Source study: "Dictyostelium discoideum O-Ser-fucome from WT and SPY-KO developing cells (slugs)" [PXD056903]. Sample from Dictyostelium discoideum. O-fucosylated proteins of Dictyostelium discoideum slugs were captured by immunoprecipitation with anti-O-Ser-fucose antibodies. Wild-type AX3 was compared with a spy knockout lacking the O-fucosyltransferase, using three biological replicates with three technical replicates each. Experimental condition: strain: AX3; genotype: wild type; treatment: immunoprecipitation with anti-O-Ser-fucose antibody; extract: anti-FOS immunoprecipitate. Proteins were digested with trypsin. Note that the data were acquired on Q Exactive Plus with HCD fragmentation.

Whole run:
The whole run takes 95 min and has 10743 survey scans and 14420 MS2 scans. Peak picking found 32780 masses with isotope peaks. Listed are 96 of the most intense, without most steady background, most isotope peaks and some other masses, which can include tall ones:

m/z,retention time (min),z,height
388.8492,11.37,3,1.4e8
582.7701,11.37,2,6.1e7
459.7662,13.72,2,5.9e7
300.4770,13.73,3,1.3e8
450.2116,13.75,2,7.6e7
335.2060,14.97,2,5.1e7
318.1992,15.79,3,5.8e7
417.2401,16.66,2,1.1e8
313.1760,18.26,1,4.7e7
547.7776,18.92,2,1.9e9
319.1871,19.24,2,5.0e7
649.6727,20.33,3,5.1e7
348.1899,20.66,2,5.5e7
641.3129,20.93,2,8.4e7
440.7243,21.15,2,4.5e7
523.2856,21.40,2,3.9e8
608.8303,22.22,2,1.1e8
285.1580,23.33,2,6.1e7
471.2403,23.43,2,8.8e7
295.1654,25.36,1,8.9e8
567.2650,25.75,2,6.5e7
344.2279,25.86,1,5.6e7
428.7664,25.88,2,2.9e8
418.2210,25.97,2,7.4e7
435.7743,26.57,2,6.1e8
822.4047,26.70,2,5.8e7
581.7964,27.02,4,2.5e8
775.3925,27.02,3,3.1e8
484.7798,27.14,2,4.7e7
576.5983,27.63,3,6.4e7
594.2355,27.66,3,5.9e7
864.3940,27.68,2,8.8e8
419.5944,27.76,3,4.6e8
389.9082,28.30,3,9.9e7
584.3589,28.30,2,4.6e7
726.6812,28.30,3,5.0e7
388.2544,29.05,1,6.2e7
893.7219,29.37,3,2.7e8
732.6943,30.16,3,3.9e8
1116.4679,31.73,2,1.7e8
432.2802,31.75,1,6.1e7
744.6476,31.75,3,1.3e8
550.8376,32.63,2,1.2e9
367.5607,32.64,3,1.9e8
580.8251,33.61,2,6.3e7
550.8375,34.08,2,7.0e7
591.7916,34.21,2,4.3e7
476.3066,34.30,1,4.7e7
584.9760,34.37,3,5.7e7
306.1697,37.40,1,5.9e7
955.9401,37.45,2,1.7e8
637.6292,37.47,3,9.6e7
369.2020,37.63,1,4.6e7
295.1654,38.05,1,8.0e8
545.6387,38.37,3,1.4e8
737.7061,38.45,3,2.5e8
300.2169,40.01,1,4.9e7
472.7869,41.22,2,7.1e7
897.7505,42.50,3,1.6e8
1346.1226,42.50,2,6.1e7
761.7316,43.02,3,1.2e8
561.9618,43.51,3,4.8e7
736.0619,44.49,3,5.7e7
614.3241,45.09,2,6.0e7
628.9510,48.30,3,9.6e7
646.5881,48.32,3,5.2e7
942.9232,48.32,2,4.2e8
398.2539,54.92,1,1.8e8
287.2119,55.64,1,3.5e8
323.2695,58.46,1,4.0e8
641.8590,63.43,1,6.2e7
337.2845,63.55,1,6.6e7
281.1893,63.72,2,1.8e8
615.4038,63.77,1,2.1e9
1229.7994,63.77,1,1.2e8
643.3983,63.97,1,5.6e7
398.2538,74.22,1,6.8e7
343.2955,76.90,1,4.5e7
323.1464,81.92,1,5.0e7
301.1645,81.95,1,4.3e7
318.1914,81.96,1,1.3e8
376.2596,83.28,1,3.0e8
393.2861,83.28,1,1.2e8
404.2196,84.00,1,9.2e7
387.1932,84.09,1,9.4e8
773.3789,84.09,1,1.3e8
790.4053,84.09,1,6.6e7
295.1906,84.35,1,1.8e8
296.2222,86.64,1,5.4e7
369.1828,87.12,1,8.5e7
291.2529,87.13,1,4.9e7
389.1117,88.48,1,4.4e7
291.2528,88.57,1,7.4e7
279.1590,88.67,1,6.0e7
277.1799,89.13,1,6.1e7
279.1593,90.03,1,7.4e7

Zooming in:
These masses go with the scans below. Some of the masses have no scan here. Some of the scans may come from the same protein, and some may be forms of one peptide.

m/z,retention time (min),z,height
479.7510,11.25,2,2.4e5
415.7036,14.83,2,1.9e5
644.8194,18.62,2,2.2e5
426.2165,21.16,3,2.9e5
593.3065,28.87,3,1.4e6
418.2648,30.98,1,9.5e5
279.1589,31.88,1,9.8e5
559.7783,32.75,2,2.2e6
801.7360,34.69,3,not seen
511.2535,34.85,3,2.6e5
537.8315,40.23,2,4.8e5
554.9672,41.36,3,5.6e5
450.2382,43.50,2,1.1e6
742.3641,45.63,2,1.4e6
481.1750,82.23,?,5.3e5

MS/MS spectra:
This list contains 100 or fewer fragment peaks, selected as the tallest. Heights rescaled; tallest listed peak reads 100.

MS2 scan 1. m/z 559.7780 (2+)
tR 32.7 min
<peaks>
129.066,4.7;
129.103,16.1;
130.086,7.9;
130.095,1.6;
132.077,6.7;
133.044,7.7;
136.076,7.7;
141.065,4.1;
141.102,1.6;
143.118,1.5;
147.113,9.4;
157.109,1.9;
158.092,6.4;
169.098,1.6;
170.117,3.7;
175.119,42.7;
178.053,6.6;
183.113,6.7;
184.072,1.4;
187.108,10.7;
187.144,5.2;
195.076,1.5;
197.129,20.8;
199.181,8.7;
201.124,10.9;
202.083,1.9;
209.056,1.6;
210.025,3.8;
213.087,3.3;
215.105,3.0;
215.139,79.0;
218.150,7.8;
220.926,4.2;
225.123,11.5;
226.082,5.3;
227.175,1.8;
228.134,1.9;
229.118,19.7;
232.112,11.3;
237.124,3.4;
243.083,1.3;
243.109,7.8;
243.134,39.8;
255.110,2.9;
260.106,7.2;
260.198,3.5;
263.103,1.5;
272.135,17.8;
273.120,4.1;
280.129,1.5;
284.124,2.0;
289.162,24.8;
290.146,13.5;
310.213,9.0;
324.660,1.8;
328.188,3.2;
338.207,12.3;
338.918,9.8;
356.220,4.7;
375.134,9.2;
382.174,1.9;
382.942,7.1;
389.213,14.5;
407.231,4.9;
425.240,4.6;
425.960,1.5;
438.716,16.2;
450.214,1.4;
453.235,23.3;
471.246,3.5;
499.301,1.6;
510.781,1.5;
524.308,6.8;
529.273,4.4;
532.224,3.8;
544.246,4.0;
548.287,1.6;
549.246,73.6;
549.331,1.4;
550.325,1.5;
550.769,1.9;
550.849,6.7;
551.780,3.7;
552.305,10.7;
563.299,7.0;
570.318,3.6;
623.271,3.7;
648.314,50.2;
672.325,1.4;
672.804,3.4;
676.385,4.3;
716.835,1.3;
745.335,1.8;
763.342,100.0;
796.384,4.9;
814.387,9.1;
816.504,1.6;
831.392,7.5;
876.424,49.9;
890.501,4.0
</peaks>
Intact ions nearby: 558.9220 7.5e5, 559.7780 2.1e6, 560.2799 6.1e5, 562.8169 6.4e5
Identified fragments: 175.119 [y1 +R] | 290.146 [y2 +D] | 389.213 [y3 +V] | 549.246 [y4 +C[Carbamidomethyl]] | 648.314 [y5 +V] | 324.660 [y5 2+] | 763.342 [y6 +D] | 382.174 [y6 2+] | 876.424 [y7 +I] | 438.716 [y7 2+] | 243.134 [b2 +EL] | 356.220 [b3 +I] | 471.246 [b4 +D] | 570.318 [b5 +V] | 157.109 [y1-H2O] | 158.092 [y1-NH3] | 272.135 [y2-H2O] | 273.120 [y2-NH3] | 532.224 [y4-NH3] | 745.335 [y6-H2O] | 225.123 [b2-H2O] | 338.207 [b3-H2O] | 453.235 [b4-H2O] | 552.305 [b5-H2O] | 215.139 [a2] | 550.769 [p-H2O 2+] | 187.108 [internal DV-CO] | 199.181 [internal LI-CO] | 201.124 [internal ID-CO] | 215.105 [internal DV] | 227.175 [internal LI] | 229.118 [internal ID] | 232.112 [internal VC[Carbamidomethyl]-CO] | 260.106 [internal VC[Carbamidomethyl]] | 328.188 [internal IDV] | 375.134 [internal DVC[Carbamidomethyl]] | 133.044 [imm. C(cam)]
Proposed peptide: ELIDVC[Carbamidomethyl]VDR - 99%
From: Tubulin alpha chain (tubA, P32255)

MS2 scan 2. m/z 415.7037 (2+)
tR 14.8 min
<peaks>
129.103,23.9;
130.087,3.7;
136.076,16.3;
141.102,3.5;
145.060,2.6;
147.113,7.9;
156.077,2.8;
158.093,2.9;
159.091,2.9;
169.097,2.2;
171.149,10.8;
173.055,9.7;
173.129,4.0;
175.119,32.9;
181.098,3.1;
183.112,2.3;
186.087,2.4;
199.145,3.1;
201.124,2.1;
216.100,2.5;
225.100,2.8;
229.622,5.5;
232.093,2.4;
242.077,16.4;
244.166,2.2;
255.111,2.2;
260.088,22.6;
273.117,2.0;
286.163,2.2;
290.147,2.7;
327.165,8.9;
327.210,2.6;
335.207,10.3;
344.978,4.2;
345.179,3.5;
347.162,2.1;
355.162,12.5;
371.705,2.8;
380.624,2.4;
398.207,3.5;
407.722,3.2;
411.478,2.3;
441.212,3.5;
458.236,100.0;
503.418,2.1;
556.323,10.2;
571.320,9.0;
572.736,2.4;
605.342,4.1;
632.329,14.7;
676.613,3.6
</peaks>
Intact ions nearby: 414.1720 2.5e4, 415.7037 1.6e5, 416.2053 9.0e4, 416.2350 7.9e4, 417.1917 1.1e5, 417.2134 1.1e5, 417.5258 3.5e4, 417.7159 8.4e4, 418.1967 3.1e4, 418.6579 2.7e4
Identified fragments: 175.119 [y1 +R] | 290.147 [y2 +D] | 458.236 [y4 +PA] | 229.622 [y4 2+] | 571.320 [y5 +I] | 286.163 [y5 2+] | 173.055 [b2 +DG] | 260.088 [b3 +S] | 158.093 [y1-NH3] | 273.117 [y2-NH3] | 441.212 [y4-NH3] | 242.077 [b3-H2O] | 355.162 [b4-H2O] | 145.060 [a2] | 232.093 [a3] | 141.102 [internal PA-CO] | 169.097 [internal PA] | 173.129 [internal SI-CO] | 183.112 [internal SI-H2O] | 201.124 [internal SI]
Proposed peptide: DGSIPADR - 95%
From: Tubulin alpha chain (tubA, P32255)

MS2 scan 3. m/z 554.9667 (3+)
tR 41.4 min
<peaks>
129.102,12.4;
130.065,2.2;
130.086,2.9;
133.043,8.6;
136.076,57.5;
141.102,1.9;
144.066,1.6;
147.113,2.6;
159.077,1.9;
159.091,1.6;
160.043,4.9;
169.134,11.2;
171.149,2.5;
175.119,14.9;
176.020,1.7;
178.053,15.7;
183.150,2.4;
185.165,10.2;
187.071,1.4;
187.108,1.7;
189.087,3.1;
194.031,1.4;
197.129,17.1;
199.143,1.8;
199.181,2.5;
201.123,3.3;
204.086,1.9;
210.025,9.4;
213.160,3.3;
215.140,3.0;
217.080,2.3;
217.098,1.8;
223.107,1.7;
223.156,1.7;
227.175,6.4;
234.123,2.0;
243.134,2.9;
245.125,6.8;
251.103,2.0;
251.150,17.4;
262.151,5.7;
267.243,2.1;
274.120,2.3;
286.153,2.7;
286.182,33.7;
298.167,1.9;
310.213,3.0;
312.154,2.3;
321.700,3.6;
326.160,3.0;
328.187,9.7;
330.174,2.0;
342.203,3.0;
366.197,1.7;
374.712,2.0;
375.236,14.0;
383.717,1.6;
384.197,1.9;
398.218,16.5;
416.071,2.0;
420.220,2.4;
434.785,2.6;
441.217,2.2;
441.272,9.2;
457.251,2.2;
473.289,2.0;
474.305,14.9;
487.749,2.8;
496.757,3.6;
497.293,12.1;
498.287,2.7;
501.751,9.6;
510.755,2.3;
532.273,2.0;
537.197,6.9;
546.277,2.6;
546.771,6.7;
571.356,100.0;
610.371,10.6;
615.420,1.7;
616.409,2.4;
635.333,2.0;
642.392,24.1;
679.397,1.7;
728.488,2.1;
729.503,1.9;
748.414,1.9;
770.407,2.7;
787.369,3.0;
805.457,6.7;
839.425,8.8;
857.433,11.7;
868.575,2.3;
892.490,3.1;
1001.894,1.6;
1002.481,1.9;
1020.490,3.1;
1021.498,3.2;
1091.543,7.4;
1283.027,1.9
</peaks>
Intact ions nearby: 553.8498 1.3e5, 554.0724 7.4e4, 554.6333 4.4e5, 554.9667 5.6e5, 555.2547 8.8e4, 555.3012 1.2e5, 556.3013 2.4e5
Identified fragments: 175.119 [y1 +R] | 262.151 [y2 +S] | 375.236 [y3 +I] | 474.305 [y4 +V] | 571.356 [y5 +P] | 286.182 [y5 2+] | 642.392 [y6 +A] | 321.700 [y6 2+] | 805.457 [y7 +Y] | 892.490 [y8 +S] | 251.150 [b2 +LH] | 398.218 [b3 +F] | 497.293 [b4 +V] | 610.371 [b5 +L] | 770.407 [b6 +C[Carbamidomethyl]] | 857.433 [b7 +S] | 1020.490 [b8 +Y] | 510.755 [b8 2+] | 1091.543 [b9 +A] | 546.277 [b9 2+] | 245.125 [y2-NH3] | 839.425 [b7-H2O] | 420.220 [b7-H2O 2+] | 1002.481 [b8-H2O] | 501.751 [b8-H2O 2+] | 635.333 [b11-H2O 2+] | 223.156 [a2] | 169.134 [internal PV-CO] | 185.165 [internal VL-CO] | 197.129 [internal PV] | 201.123 [internal IS] | 213.160 [internal VL] | 223.107 [internal SY-CO] | 251.103 [internal SY] | 274.120 [internal LC[Carbamidomethyl]] | 310.213 [internal PVI] | 133.043 [imm. C(cam)] | 136.076 [imm. Y] | 1021.498 [b8 iso1]
Proposed peptide: LHFVLC[Carbamidomethyl]SYAPVISR with an M+1 precursor - 99%
From: Tubulin alpha chain (tubA, P32255)

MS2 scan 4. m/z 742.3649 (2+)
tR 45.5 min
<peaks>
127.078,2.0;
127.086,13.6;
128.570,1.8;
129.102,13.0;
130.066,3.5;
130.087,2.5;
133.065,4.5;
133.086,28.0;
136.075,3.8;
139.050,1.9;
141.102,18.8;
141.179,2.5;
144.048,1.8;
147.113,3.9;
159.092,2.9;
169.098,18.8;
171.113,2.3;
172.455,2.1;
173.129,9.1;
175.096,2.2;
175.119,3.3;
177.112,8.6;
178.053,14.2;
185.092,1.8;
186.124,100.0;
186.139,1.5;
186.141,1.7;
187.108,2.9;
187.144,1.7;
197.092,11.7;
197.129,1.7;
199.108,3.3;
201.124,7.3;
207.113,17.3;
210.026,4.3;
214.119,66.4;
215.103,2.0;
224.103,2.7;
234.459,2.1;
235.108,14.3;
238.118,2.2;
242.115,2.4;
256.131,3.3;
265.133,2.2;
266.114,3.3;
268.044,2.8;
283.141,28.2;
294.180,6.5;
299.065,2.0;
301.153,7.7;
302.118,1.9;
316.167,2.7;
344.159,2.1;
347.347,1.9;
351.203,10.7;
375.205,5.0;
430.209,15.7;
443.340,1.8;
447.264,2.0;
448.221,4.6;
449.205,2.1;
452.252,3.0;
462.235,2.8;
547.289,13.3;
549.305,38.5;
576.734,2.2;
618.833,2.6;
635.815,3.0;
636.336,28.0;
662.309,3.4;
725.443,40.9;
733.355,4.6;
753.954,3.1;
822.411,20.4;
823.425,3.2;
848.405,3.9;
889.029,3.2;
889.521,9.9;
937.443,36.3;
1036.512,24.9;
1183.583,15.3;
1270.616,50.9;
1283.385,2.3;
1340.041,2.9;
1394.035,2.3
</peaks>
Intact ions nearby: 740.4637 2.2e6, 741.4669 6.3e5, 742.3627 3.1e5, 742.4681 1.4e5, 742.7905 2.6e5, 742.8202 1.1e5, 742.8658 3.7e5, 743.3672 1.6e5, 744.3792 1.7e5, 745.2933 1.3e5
Identified fragments: 147.113 [y1 +K] | 294.180 [y2 +F] | 351.203 [y3 +G] | 452.252 [y4 +T] | 549.305 [y5 +P] | 636.336 [y6 +S] | 822.411 [y7 +W] | 937.443 [y8 +D] | 1036.512 [y9 +V] | 1183.583 [y10 +F] | 1270.616 [y11 +S] | 635.815 [y11 2+] | 214.119 [b2 +NV] | 301.153 [b3 +S] | 448.221 [b4 +F] | 547.289 [b5 +V] | 662.309 [b6 +D] | 848.405 [b7 +W] | 129.102 [y1-H2O] | 130.087 [y1-NH3] | 197.092 [b2-NH3] | 283.141 [b3-H2O] | 430.209 [b4-H2O] | 186.124 [a2] | 733.355 [p-H2O 2+] | 169.098 [internal VS-H2O] | 171.113 [internal PT-CO] | 185.092 [internal SP] | 187.108 [internal VS] | 199.108 [internal PT] | 207.113 [internal SF-CO] | 215.103 [internal VD] | 235.108 [internal SF] | 238.118 [internal PTG-H2O] | 256.131 [internal PTG] | 449.205 [internal SFVD] | 159.092 [imm. W]
Proposed peptide: NVSFVDWSPTGFK - 99%
From: Tubulin alpha chain (tubA, P32255)

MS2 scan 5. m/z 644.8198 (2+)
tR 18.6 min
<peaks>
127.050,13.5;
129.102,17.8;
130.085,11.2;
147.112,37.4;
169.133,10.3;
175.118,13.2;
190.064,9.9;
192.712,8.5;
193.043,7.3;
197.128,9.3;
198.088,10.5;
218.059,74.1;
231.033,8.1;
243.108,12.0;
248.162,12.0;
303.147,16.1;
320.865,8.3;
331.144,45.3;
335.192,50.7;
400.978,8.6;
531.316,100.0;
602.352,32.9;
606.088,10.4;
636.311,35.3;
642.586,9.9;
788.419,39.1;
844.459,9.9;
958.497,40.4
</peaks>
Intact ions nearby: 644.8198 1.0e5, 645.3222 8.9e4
Identified fragments: 147.112 [y1 +K] | 248.162 [y2 +T] | 335.192 [y3 +S] | 531.316 [y5 +PV] | 602.352 [y6 +A] | 844.459 [y8 +NQ] | 958.497 [y9 +N] | 218.059 [b2 +C[Carbamidomethyl]G] | 331.144 [b3 +I] | 129.102 [y1-H2O] | 130.085 [y1-NH3] | 190.064 [a2] | 303.147 [a3] | 636.311 [p-NH3 2+] | 169.133 [internal PV-CO] | 197.128 [internal PV] | 243.108 [internal NQ]
Proposed peptide: C[Carbamidomethyl]GINNQAPVSTK - 99%
From: Tubulin alpha chain (tubA, P32255)

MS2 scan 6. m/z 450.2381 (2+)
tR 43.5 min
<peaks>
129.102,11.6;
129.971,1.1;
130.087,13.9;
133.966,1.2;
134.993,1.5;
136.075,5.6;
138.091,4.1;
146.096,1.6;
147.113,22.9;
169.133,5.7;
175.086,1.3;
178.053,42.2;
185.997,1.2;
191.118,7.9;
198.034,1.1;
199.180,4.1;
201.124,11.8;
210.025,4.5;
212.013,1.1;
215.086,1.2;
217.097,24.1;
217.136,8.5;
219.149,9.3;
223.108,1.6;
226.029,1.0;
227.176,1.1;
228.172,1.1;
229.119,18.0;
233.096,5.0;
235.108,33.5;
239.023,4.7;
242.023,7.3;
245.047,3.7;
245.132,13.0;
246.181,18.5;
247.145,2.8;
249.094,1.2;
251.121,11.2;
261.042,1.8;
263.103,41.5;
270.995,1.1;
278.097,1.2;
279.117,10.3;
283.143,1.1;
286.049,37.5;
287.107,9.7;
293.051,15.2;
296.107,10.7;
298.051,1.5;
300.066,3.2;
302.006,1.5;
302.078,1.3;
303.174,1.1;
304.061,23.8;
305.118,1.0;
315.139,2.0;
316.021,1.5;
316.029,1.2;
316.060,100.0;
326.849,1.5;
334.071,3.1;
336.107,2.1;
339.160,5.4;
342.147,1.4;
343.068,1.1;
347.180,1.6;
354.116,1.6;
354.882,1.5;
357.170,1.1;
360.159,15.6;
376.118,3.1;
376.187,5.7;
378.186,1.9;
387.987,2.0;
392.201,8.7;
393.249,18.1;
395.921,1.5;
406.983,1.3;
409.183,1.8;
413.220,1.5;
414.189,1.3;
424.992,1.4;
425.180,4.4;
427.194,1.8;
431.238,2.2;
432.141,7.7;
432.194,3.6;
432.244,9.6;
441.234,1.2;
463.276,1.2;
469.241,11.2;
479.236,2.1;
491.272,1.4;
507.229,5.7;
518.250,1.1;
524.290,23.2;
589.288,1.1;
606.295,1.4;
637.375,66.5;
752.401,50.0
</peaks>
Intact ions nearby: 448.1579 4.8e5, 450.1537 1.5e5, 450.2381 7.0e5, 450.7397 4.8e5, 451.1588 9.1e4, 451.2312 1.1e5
Identified fragments: 147.113 [y1 +K] | 246.181 [y2 +V] | 393.249 [y3 +F] | 524.290 [y4 +M] | 637.375 [y5 +L] | 752.401 [y6 +D] | 263.103 [b2 +FD] | 376.187 [b3 +L] | 507.229 [b4 +M] | 129.102 [y1-H2O] | 130.087 [y1-NH3] | 228.172 [y2-H2O] | 235.108 [a2] | 479.236 [a4] | 441.234 [p-H2O 2+] | 360.159 [internal DLM] | 378.186 [internal MFV] | 392.201 [internal LMF] | 491.272 [internal LMFV]
Proposed peptide: FDLMFVK - 99%
From: Tubulin alpha chain (tubA, P32255)

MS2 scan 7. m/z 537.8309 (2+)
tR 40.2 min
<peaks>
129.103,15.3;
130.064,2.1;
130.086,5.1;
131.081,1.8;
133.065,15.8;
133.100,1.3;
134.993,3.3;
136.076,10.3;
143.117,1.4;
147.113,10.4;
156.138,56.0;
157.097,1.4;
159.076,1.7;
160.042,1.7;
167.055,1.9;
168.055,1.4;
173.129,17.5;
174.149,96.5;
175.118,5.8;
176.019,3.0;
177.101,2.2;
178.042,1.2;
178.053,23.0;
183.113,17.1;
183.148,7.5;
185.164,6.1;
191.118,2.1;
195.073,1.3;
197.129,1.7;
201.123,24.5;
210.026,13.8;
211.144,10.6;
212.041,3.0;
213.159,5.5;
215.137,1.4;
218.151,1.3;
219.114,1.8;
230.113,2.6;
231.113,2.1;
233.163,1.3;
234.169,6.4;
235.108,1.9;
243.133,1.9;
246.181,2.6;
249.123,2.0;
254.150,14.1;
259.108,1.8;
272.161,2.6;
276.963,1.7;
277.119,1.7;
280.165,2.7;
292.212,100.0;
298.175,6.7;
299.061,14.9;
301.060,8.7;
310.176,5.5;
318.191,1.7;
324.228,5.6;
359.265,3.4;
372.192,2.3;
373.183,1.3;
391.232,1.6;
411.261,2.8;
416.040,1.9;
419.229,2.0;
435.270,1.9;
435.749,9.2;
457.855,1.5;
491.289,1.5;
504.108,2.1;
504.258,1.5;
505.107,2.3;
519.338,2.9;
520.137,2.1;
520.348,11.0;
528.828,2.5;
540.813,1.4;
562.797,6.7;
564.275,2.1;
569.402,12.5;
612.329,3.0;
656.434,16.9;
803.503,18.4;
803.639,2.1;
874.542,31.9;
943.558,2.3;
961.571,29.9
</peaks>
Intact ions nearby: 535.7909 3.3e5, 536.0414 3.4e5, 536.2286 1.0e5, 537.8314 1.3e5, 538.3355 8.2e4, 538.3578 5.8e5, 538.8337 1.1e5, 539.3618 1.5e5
Identified fragments: 147.113 [y1 +K] | 246.181 [y2 +V] | 359.265 [y3 +L] | 569.402 [y5 +PL] | 656.434 [y6 +S] | 803.503 [y7 +F] | 874.542 [y8 +A] | 961.571 [y9 +S] | 201.123 [b2 +IS] | 272.161 [b3 +A] | 419.229 [b4 +F] | 129.103 [y1-H2O] | 130.086 [y1-NH3] | 943.558 [y9-H2O] | 183.113 [b2-H2O] | 254.150 [b3-H2O] | 173.129 [a2] | 391.232 [a4] | 528.828 [p-H2O 2+] | 280.165 [internal SPL-H2O] | 298.175 [internal SPL] | 324.228 [internal PLL] | 411.261 [internal SPLL]
Proposed peptide: ISAFSPLLVK - 99%
From: Translation initiation factor eIF2B subunit epsilon (eif2b5, Q54RF3)

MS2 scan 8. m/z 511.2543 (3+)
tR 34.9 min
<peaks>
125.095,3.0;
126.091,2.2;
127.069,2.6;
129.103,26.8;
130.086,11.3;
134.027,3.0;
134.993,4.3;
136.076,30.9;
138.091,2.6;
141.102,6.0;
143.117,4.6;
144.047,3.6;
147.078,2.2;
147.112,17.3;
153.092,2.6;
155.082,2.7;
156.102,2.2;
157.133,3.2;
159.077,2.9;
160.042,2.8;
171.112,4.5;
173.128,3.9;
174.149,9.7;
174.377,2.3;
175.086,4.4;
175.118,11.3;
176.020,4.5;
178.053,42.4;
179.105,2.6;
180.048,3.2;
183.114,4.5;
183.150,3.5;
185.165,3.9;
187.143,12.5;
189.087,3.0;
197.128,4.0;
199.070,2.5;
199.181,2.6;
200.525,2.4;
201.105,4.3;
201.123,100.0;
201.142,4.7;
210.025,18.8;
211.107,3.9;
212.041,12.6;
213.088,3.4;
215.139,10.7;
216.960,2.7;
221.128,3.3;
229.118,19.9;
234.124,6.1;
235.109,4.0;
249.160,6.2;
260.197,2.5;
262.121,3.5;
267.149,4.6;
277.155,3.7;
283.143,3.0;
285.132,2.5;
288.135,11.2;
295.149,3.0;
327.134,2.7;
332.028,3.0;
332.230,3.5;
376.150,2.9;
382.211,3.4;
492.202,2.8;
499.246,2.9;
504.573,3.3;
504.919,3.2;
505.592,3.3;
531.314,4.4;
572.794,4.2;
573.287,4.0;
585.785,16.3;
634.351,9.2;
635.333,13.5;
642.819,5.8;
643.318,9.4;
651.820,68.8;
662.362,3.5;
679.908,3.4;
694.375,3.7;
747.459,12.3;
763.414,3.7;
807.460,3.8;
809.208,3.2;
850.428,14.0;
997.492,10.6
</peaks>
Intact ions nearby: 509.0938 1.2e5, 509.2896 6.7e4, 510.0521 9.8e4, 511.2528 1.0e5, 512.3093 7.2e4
Identified fragments: 147.112 [y1 +K] | 332.230 [y3 +GK] | 634.351 [y6 +STN] | 850.428 [y8 +SE] | 997.492 [y9 +F] | 499.246 [y9 2+] | 651.820 [y12 2+ +GTF] | 229.118 [b2 +DL] | 129.103 [y1-H2O] | 130.086 [y1-NH3] | 642.819 [y12-H2O 2+] | 211.107 [b2-H2O] | 201.123 [a2] | 504.919 [p-H2O 3+] | 643.318 [y12-H2O 2+ iso1]
Proposed peptide: DLGTFFSESTNGKK with an M+1 precursor - 99%
From: Tubulin alpha chain (tubA, P32255)

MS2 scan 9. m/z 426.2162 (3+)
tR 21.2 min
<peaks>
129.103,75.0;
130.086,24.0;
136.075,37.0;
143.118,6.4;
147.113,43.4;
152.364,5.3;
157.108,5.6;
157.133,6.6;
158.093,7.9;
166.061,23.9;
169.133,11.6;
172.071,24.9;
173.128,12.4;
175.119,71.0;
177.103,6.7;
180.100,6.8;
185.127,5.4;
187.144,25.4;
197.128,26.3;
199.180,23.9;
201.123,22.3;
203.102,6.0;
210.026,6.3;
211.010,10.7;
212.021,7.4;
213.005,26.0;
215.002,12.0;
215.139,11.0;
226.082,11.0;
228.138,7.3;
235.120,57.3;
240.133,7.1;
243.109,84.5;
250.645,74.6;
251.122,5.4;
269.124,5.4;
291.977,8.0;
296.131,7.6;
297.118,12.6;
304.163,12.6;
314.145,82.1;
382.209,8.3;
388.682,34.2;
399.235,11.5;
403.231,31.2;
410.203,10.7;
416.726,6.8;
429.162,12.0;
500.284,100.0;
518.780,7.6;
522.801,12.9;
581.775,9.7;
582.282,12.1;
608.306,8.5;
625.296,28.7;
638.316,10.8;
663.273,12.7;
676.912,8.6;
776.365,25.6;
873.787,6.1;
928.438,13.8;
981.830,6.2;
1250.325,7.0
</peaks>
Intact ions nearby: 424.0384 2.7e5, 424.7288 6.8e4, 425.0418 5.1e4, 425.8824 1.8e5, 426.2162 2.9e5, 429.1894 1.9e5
Identified fragments: 175.119 [y1 +R] | 304.163 [y2 +E] | 403.231 [y3 +V] | 500.284 [y4 +P] | 250.645 [y4 2+] | 928.438 [y8] | 581.775 [y10 2+ +PH] | 776.365 [b7] | 388.682 [b7 2+] | 157.108 [y1-H2O] | 158.093 [y1-NH3] | 429.162 [internal PDTD] | 663.273 [internal PHPDTD] | 582.282 [y10 2+ iso1]
Proposed peptide: IPHPDTDPVER with an M+1 precursor - 99%
From: Ubiquitin-conjugating enzyme E2 (ubcC, O76542)

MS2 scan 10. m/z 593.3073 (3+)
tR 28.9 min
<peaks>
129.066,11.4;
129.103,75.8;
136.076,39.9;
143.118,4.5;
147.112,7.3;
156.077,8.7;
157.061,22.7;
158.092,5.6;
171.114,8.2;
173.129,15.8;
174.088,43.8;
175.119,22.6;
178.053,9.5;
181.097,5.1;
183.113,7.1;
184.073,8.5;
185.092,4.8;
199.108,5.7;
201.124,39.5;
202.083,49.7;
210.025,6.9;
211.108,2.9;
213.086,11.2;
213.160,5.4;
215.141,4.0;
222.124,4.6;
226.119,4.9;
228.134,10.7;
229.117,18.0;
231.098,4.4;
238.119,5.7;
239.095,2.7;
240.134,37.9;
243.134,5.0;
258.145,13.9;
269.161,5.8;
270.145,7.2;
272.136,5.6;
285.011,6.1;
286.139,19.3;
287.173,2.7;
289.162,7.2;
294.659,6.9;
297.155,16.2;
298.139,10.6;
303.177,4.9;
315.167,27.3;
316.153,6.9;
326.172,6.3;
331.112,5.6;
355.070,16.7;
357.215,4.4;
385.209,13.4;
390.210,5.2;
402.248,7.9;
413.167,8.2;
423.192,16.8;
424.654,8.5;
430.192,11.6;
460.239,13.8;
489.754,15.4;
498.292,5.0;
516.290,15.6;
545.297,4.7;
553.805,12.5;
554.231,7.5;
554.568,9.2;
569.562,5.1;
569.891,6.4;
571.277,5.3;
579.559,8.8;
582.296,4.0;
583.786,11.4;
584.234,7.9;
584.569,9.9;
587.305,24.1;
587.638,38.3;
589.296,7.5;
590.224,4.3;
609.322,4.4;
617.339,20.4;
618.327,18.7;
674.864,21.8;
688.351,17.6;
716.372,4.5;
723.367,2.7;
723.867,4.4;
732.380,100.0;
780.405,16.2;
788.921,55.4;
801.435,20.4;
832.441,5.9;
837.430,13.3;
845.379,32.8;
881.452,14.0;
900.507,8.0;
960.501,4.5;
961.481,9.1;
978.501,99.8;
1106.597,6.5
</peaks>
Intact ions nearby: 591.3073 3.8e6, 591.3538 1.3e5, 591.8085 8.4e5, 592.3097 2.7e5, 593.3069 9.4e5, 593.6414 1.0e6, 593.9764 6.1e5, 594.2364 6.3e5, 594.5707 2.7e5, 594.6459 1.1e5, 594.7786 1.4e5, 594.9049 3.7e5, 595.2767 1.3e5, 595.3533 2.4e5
Identified fragments: 175.119 [y1 +R] | 289.162 [y2 +N] | 402.248 [y3 +L] | 516.290 [y4 +N] | 617.339 [y5 +T] | 780.405 [y6 +Y] | 881.452 [y7 +T] | 978.501 [y8 +P] | 489.754 [y8 2+] | 1106.597 [y9 +K] | 553.805 [y9 2+] | 618.327 [y10 2+ +E] | 674.864 [y11 2+ +I] | 732.380 [y12 2+ +D] | 788.921 [y13 2+ +L] | 832.441 [y14 2+ +S] | 202.083 [b2 +NS] | 315.167 [b3 +L] | 430.192 [b4 +D] | 158.092 [y1-NH3] | 272.136 [y2-NH3] | 960.501 [y8-H2O] | 961.481 [y8-NH3] | 609.322 [y10-H2O 2+] | 723.367 [y12-H2O 2+] | 723.867 [y12-NH3 2+] | 184.073 [b2-H2O] | 297.155 [b3-H2O] | 298.139 [b3-NH3] | 413.167 [b4-NH3] | 174.088 [a2] | 287.173 [a3] | 587.305 [p-H2O 3+] | 587.638 [p-NH3 3+] | 171.114 [internal PT-CO] | 173.129 [internal SL-CO] | 181.097 [internal PT-H2O] | 183.113 [internal SL-H2O] | 199.108 [internal PT] | 201.124 [internal SL] | 215.141 [internal IE-CO] | 228.134 [internal NL] | 229.117 [internal LD] | 240.134 [internal EK-H2O] | 243.134 [internal IE] | 258.145 [internal EK] | 316.153 [internal SLD] | 136.076 [imm. Y]
Proposed peptide: NSLDIEKPTYTNLNR - 99%
From: Tubulin alpha chain (tubA, P32255)

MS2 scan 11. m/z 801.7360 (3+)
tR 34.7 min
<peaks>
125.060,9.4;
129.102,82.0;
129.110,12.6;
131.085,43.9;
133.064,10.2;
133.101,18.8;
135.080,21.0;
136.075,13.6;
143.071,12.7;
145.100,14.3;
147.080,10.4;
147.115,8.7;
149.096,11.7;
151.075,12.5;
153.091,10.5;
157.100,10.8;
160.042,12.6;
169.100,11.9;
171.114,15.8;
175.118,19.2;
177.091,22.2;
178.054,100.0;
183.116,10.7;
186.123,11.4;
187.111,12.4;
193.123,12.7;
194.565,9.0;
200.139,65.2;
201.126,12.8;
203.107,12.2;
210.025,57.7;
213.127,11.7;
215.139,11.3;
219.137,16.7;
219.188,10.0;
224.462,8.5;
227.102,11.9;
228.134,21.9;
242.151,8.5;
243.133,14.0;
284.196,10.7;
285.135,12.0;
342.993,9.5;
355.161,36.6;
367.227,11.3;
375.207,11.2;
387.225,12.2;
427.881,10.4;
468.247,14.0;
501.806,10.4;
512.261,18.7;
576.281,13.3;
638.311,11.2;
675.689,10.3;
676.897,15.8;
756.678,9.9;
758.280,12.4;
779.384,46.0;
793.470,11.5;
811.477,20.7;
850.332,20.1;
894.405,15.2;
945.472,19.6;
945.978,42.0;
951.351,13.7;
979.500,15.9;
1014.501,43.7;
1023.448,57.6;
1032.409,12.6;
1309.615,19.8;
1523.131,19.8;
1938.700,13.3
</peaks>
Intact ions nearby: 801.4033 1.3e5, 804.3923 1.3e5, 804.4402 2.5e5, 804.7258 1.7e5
Identified fragments: 175.118 [y1 +R] | 779.384 [y7] | 894.405 [y8 +D] | 1023.448 [y9 +E] | 576.281 [y10 2+ +K] | 1309.615 [y12 +TG] | 945.472 [y17 2+] | 228.134 [b2 +NL] | 375.207 [b3 +F] | 512.261 [b4 +H] | 979.500 [b8] | 200.139 [a2] | 355.161 [internal PEQ] | 468.247 [internal PEQL] | 136.075 [imm. Y] | 945.978 [y17 2+ iso1]
Proposed peptide: NLFHPEQLITGKEDAANNYAR with an M+2 precursor - 99%
From: Tubulin alpha chain (tubA, P32255)

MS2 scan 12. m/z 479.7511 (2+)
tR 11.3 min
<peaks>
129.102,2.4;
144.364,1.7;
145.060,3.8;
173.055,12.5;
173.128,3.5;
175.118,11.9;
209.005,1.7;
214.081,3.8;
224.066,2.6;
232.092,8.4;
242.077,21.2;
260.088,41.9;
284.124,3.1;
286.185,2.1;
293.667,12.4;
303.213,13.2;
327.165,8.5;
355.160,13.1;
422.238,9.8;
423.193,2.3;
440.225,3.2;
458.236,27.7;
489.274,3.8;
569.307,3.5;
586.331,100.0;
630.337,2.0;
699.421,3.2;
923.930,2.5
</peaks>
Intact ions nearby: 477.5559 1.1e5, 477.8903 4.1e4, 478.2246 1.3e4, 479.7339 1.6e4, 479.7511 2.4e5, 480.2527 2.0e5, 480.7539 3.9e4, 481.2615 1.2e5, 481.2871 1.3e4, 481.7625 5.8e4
Against scan 2, the neutral mass is about 128.09 Da heavier. Recurring here: that scan's b2 and b3. Shifted by that mass, divided by the ion's charge: scan 2's y1 to 303.213 (y2 here), y4 to 586.331 (y5 here), y4 2+ to 293.667 (y5 2+ here), y5 to 699.421 (y6 here).
Identified fragments: 303.213 [y2 +RK] | 489.274 [y4 +AD] | 586.331 [y5 +P] | 293.667 [y5 2+] | 699.421 [y6 +I] | 422.238 [y8 2+ +GS] | 173.055 [b2 +DG] | 260.088 [b3 +S] | 129.102 [y1-H2O] | 286.185 [y2-NH3] | 569.307 [y5-NH3] | 242.077 [b3-H2O] | 355.160 [b4-H2O] | 145.060 [a2] | 232.092 [a3] | 284.124 [internal PAD] | 440.225 [internal PADR]
Proposed peptide: DGSIPADRK - 99%
From: Tubulin alpha chain (tubA, P32255)

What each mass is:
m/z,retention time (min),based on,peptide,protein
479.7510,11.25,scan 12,DGSIPADRK,tubA
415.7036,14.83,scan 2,DGSIPADR,tubA
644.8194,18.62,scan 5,C[Carbamidomethyl]GINNQAPVSTK,tubA
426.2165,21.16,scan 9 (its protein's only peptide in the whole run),IPHPDTDPVER with an M+1 precursor,ubcC (rests on one peptide)
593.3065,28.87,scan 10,NSLDIEKPTYTNLNR,tubA
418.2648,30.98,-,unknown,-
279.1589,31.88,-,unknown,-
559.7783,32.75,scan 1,ELIDVC[Carbamidomethyl]VDR,tubA
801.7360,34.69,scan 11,NLFHPEQLITGKEDAANNYAR with an M+2 precursor,tubA
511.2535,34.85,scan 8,DLGTFFSESTNGKK with an M+1 precursor,tubA
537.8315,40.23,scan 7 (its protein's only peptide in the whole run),ISAFSPLLVK,eif2b5 (rests on one peptide)
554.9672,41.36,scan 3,LHFVLC[Carbamidomethyl]SYAPVISR with an M+1 precursor,tubA
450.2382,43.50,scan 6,FDLMFVK,tubA
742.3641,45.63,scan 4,NVSFVDWSPTGFK,tubA
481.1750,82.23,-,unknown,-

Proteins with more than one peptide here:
- Scans 1, 2, 3, 4, 5, 6, 8, 10, 11 and 12: 10 peptides of Tubulin alpha chain (tubA, P32255). These scans cover residues 34-42, 53-66, 91-111, 119-127, 222-236, 272-285, 349-373 and 404-410 of its 457 residues.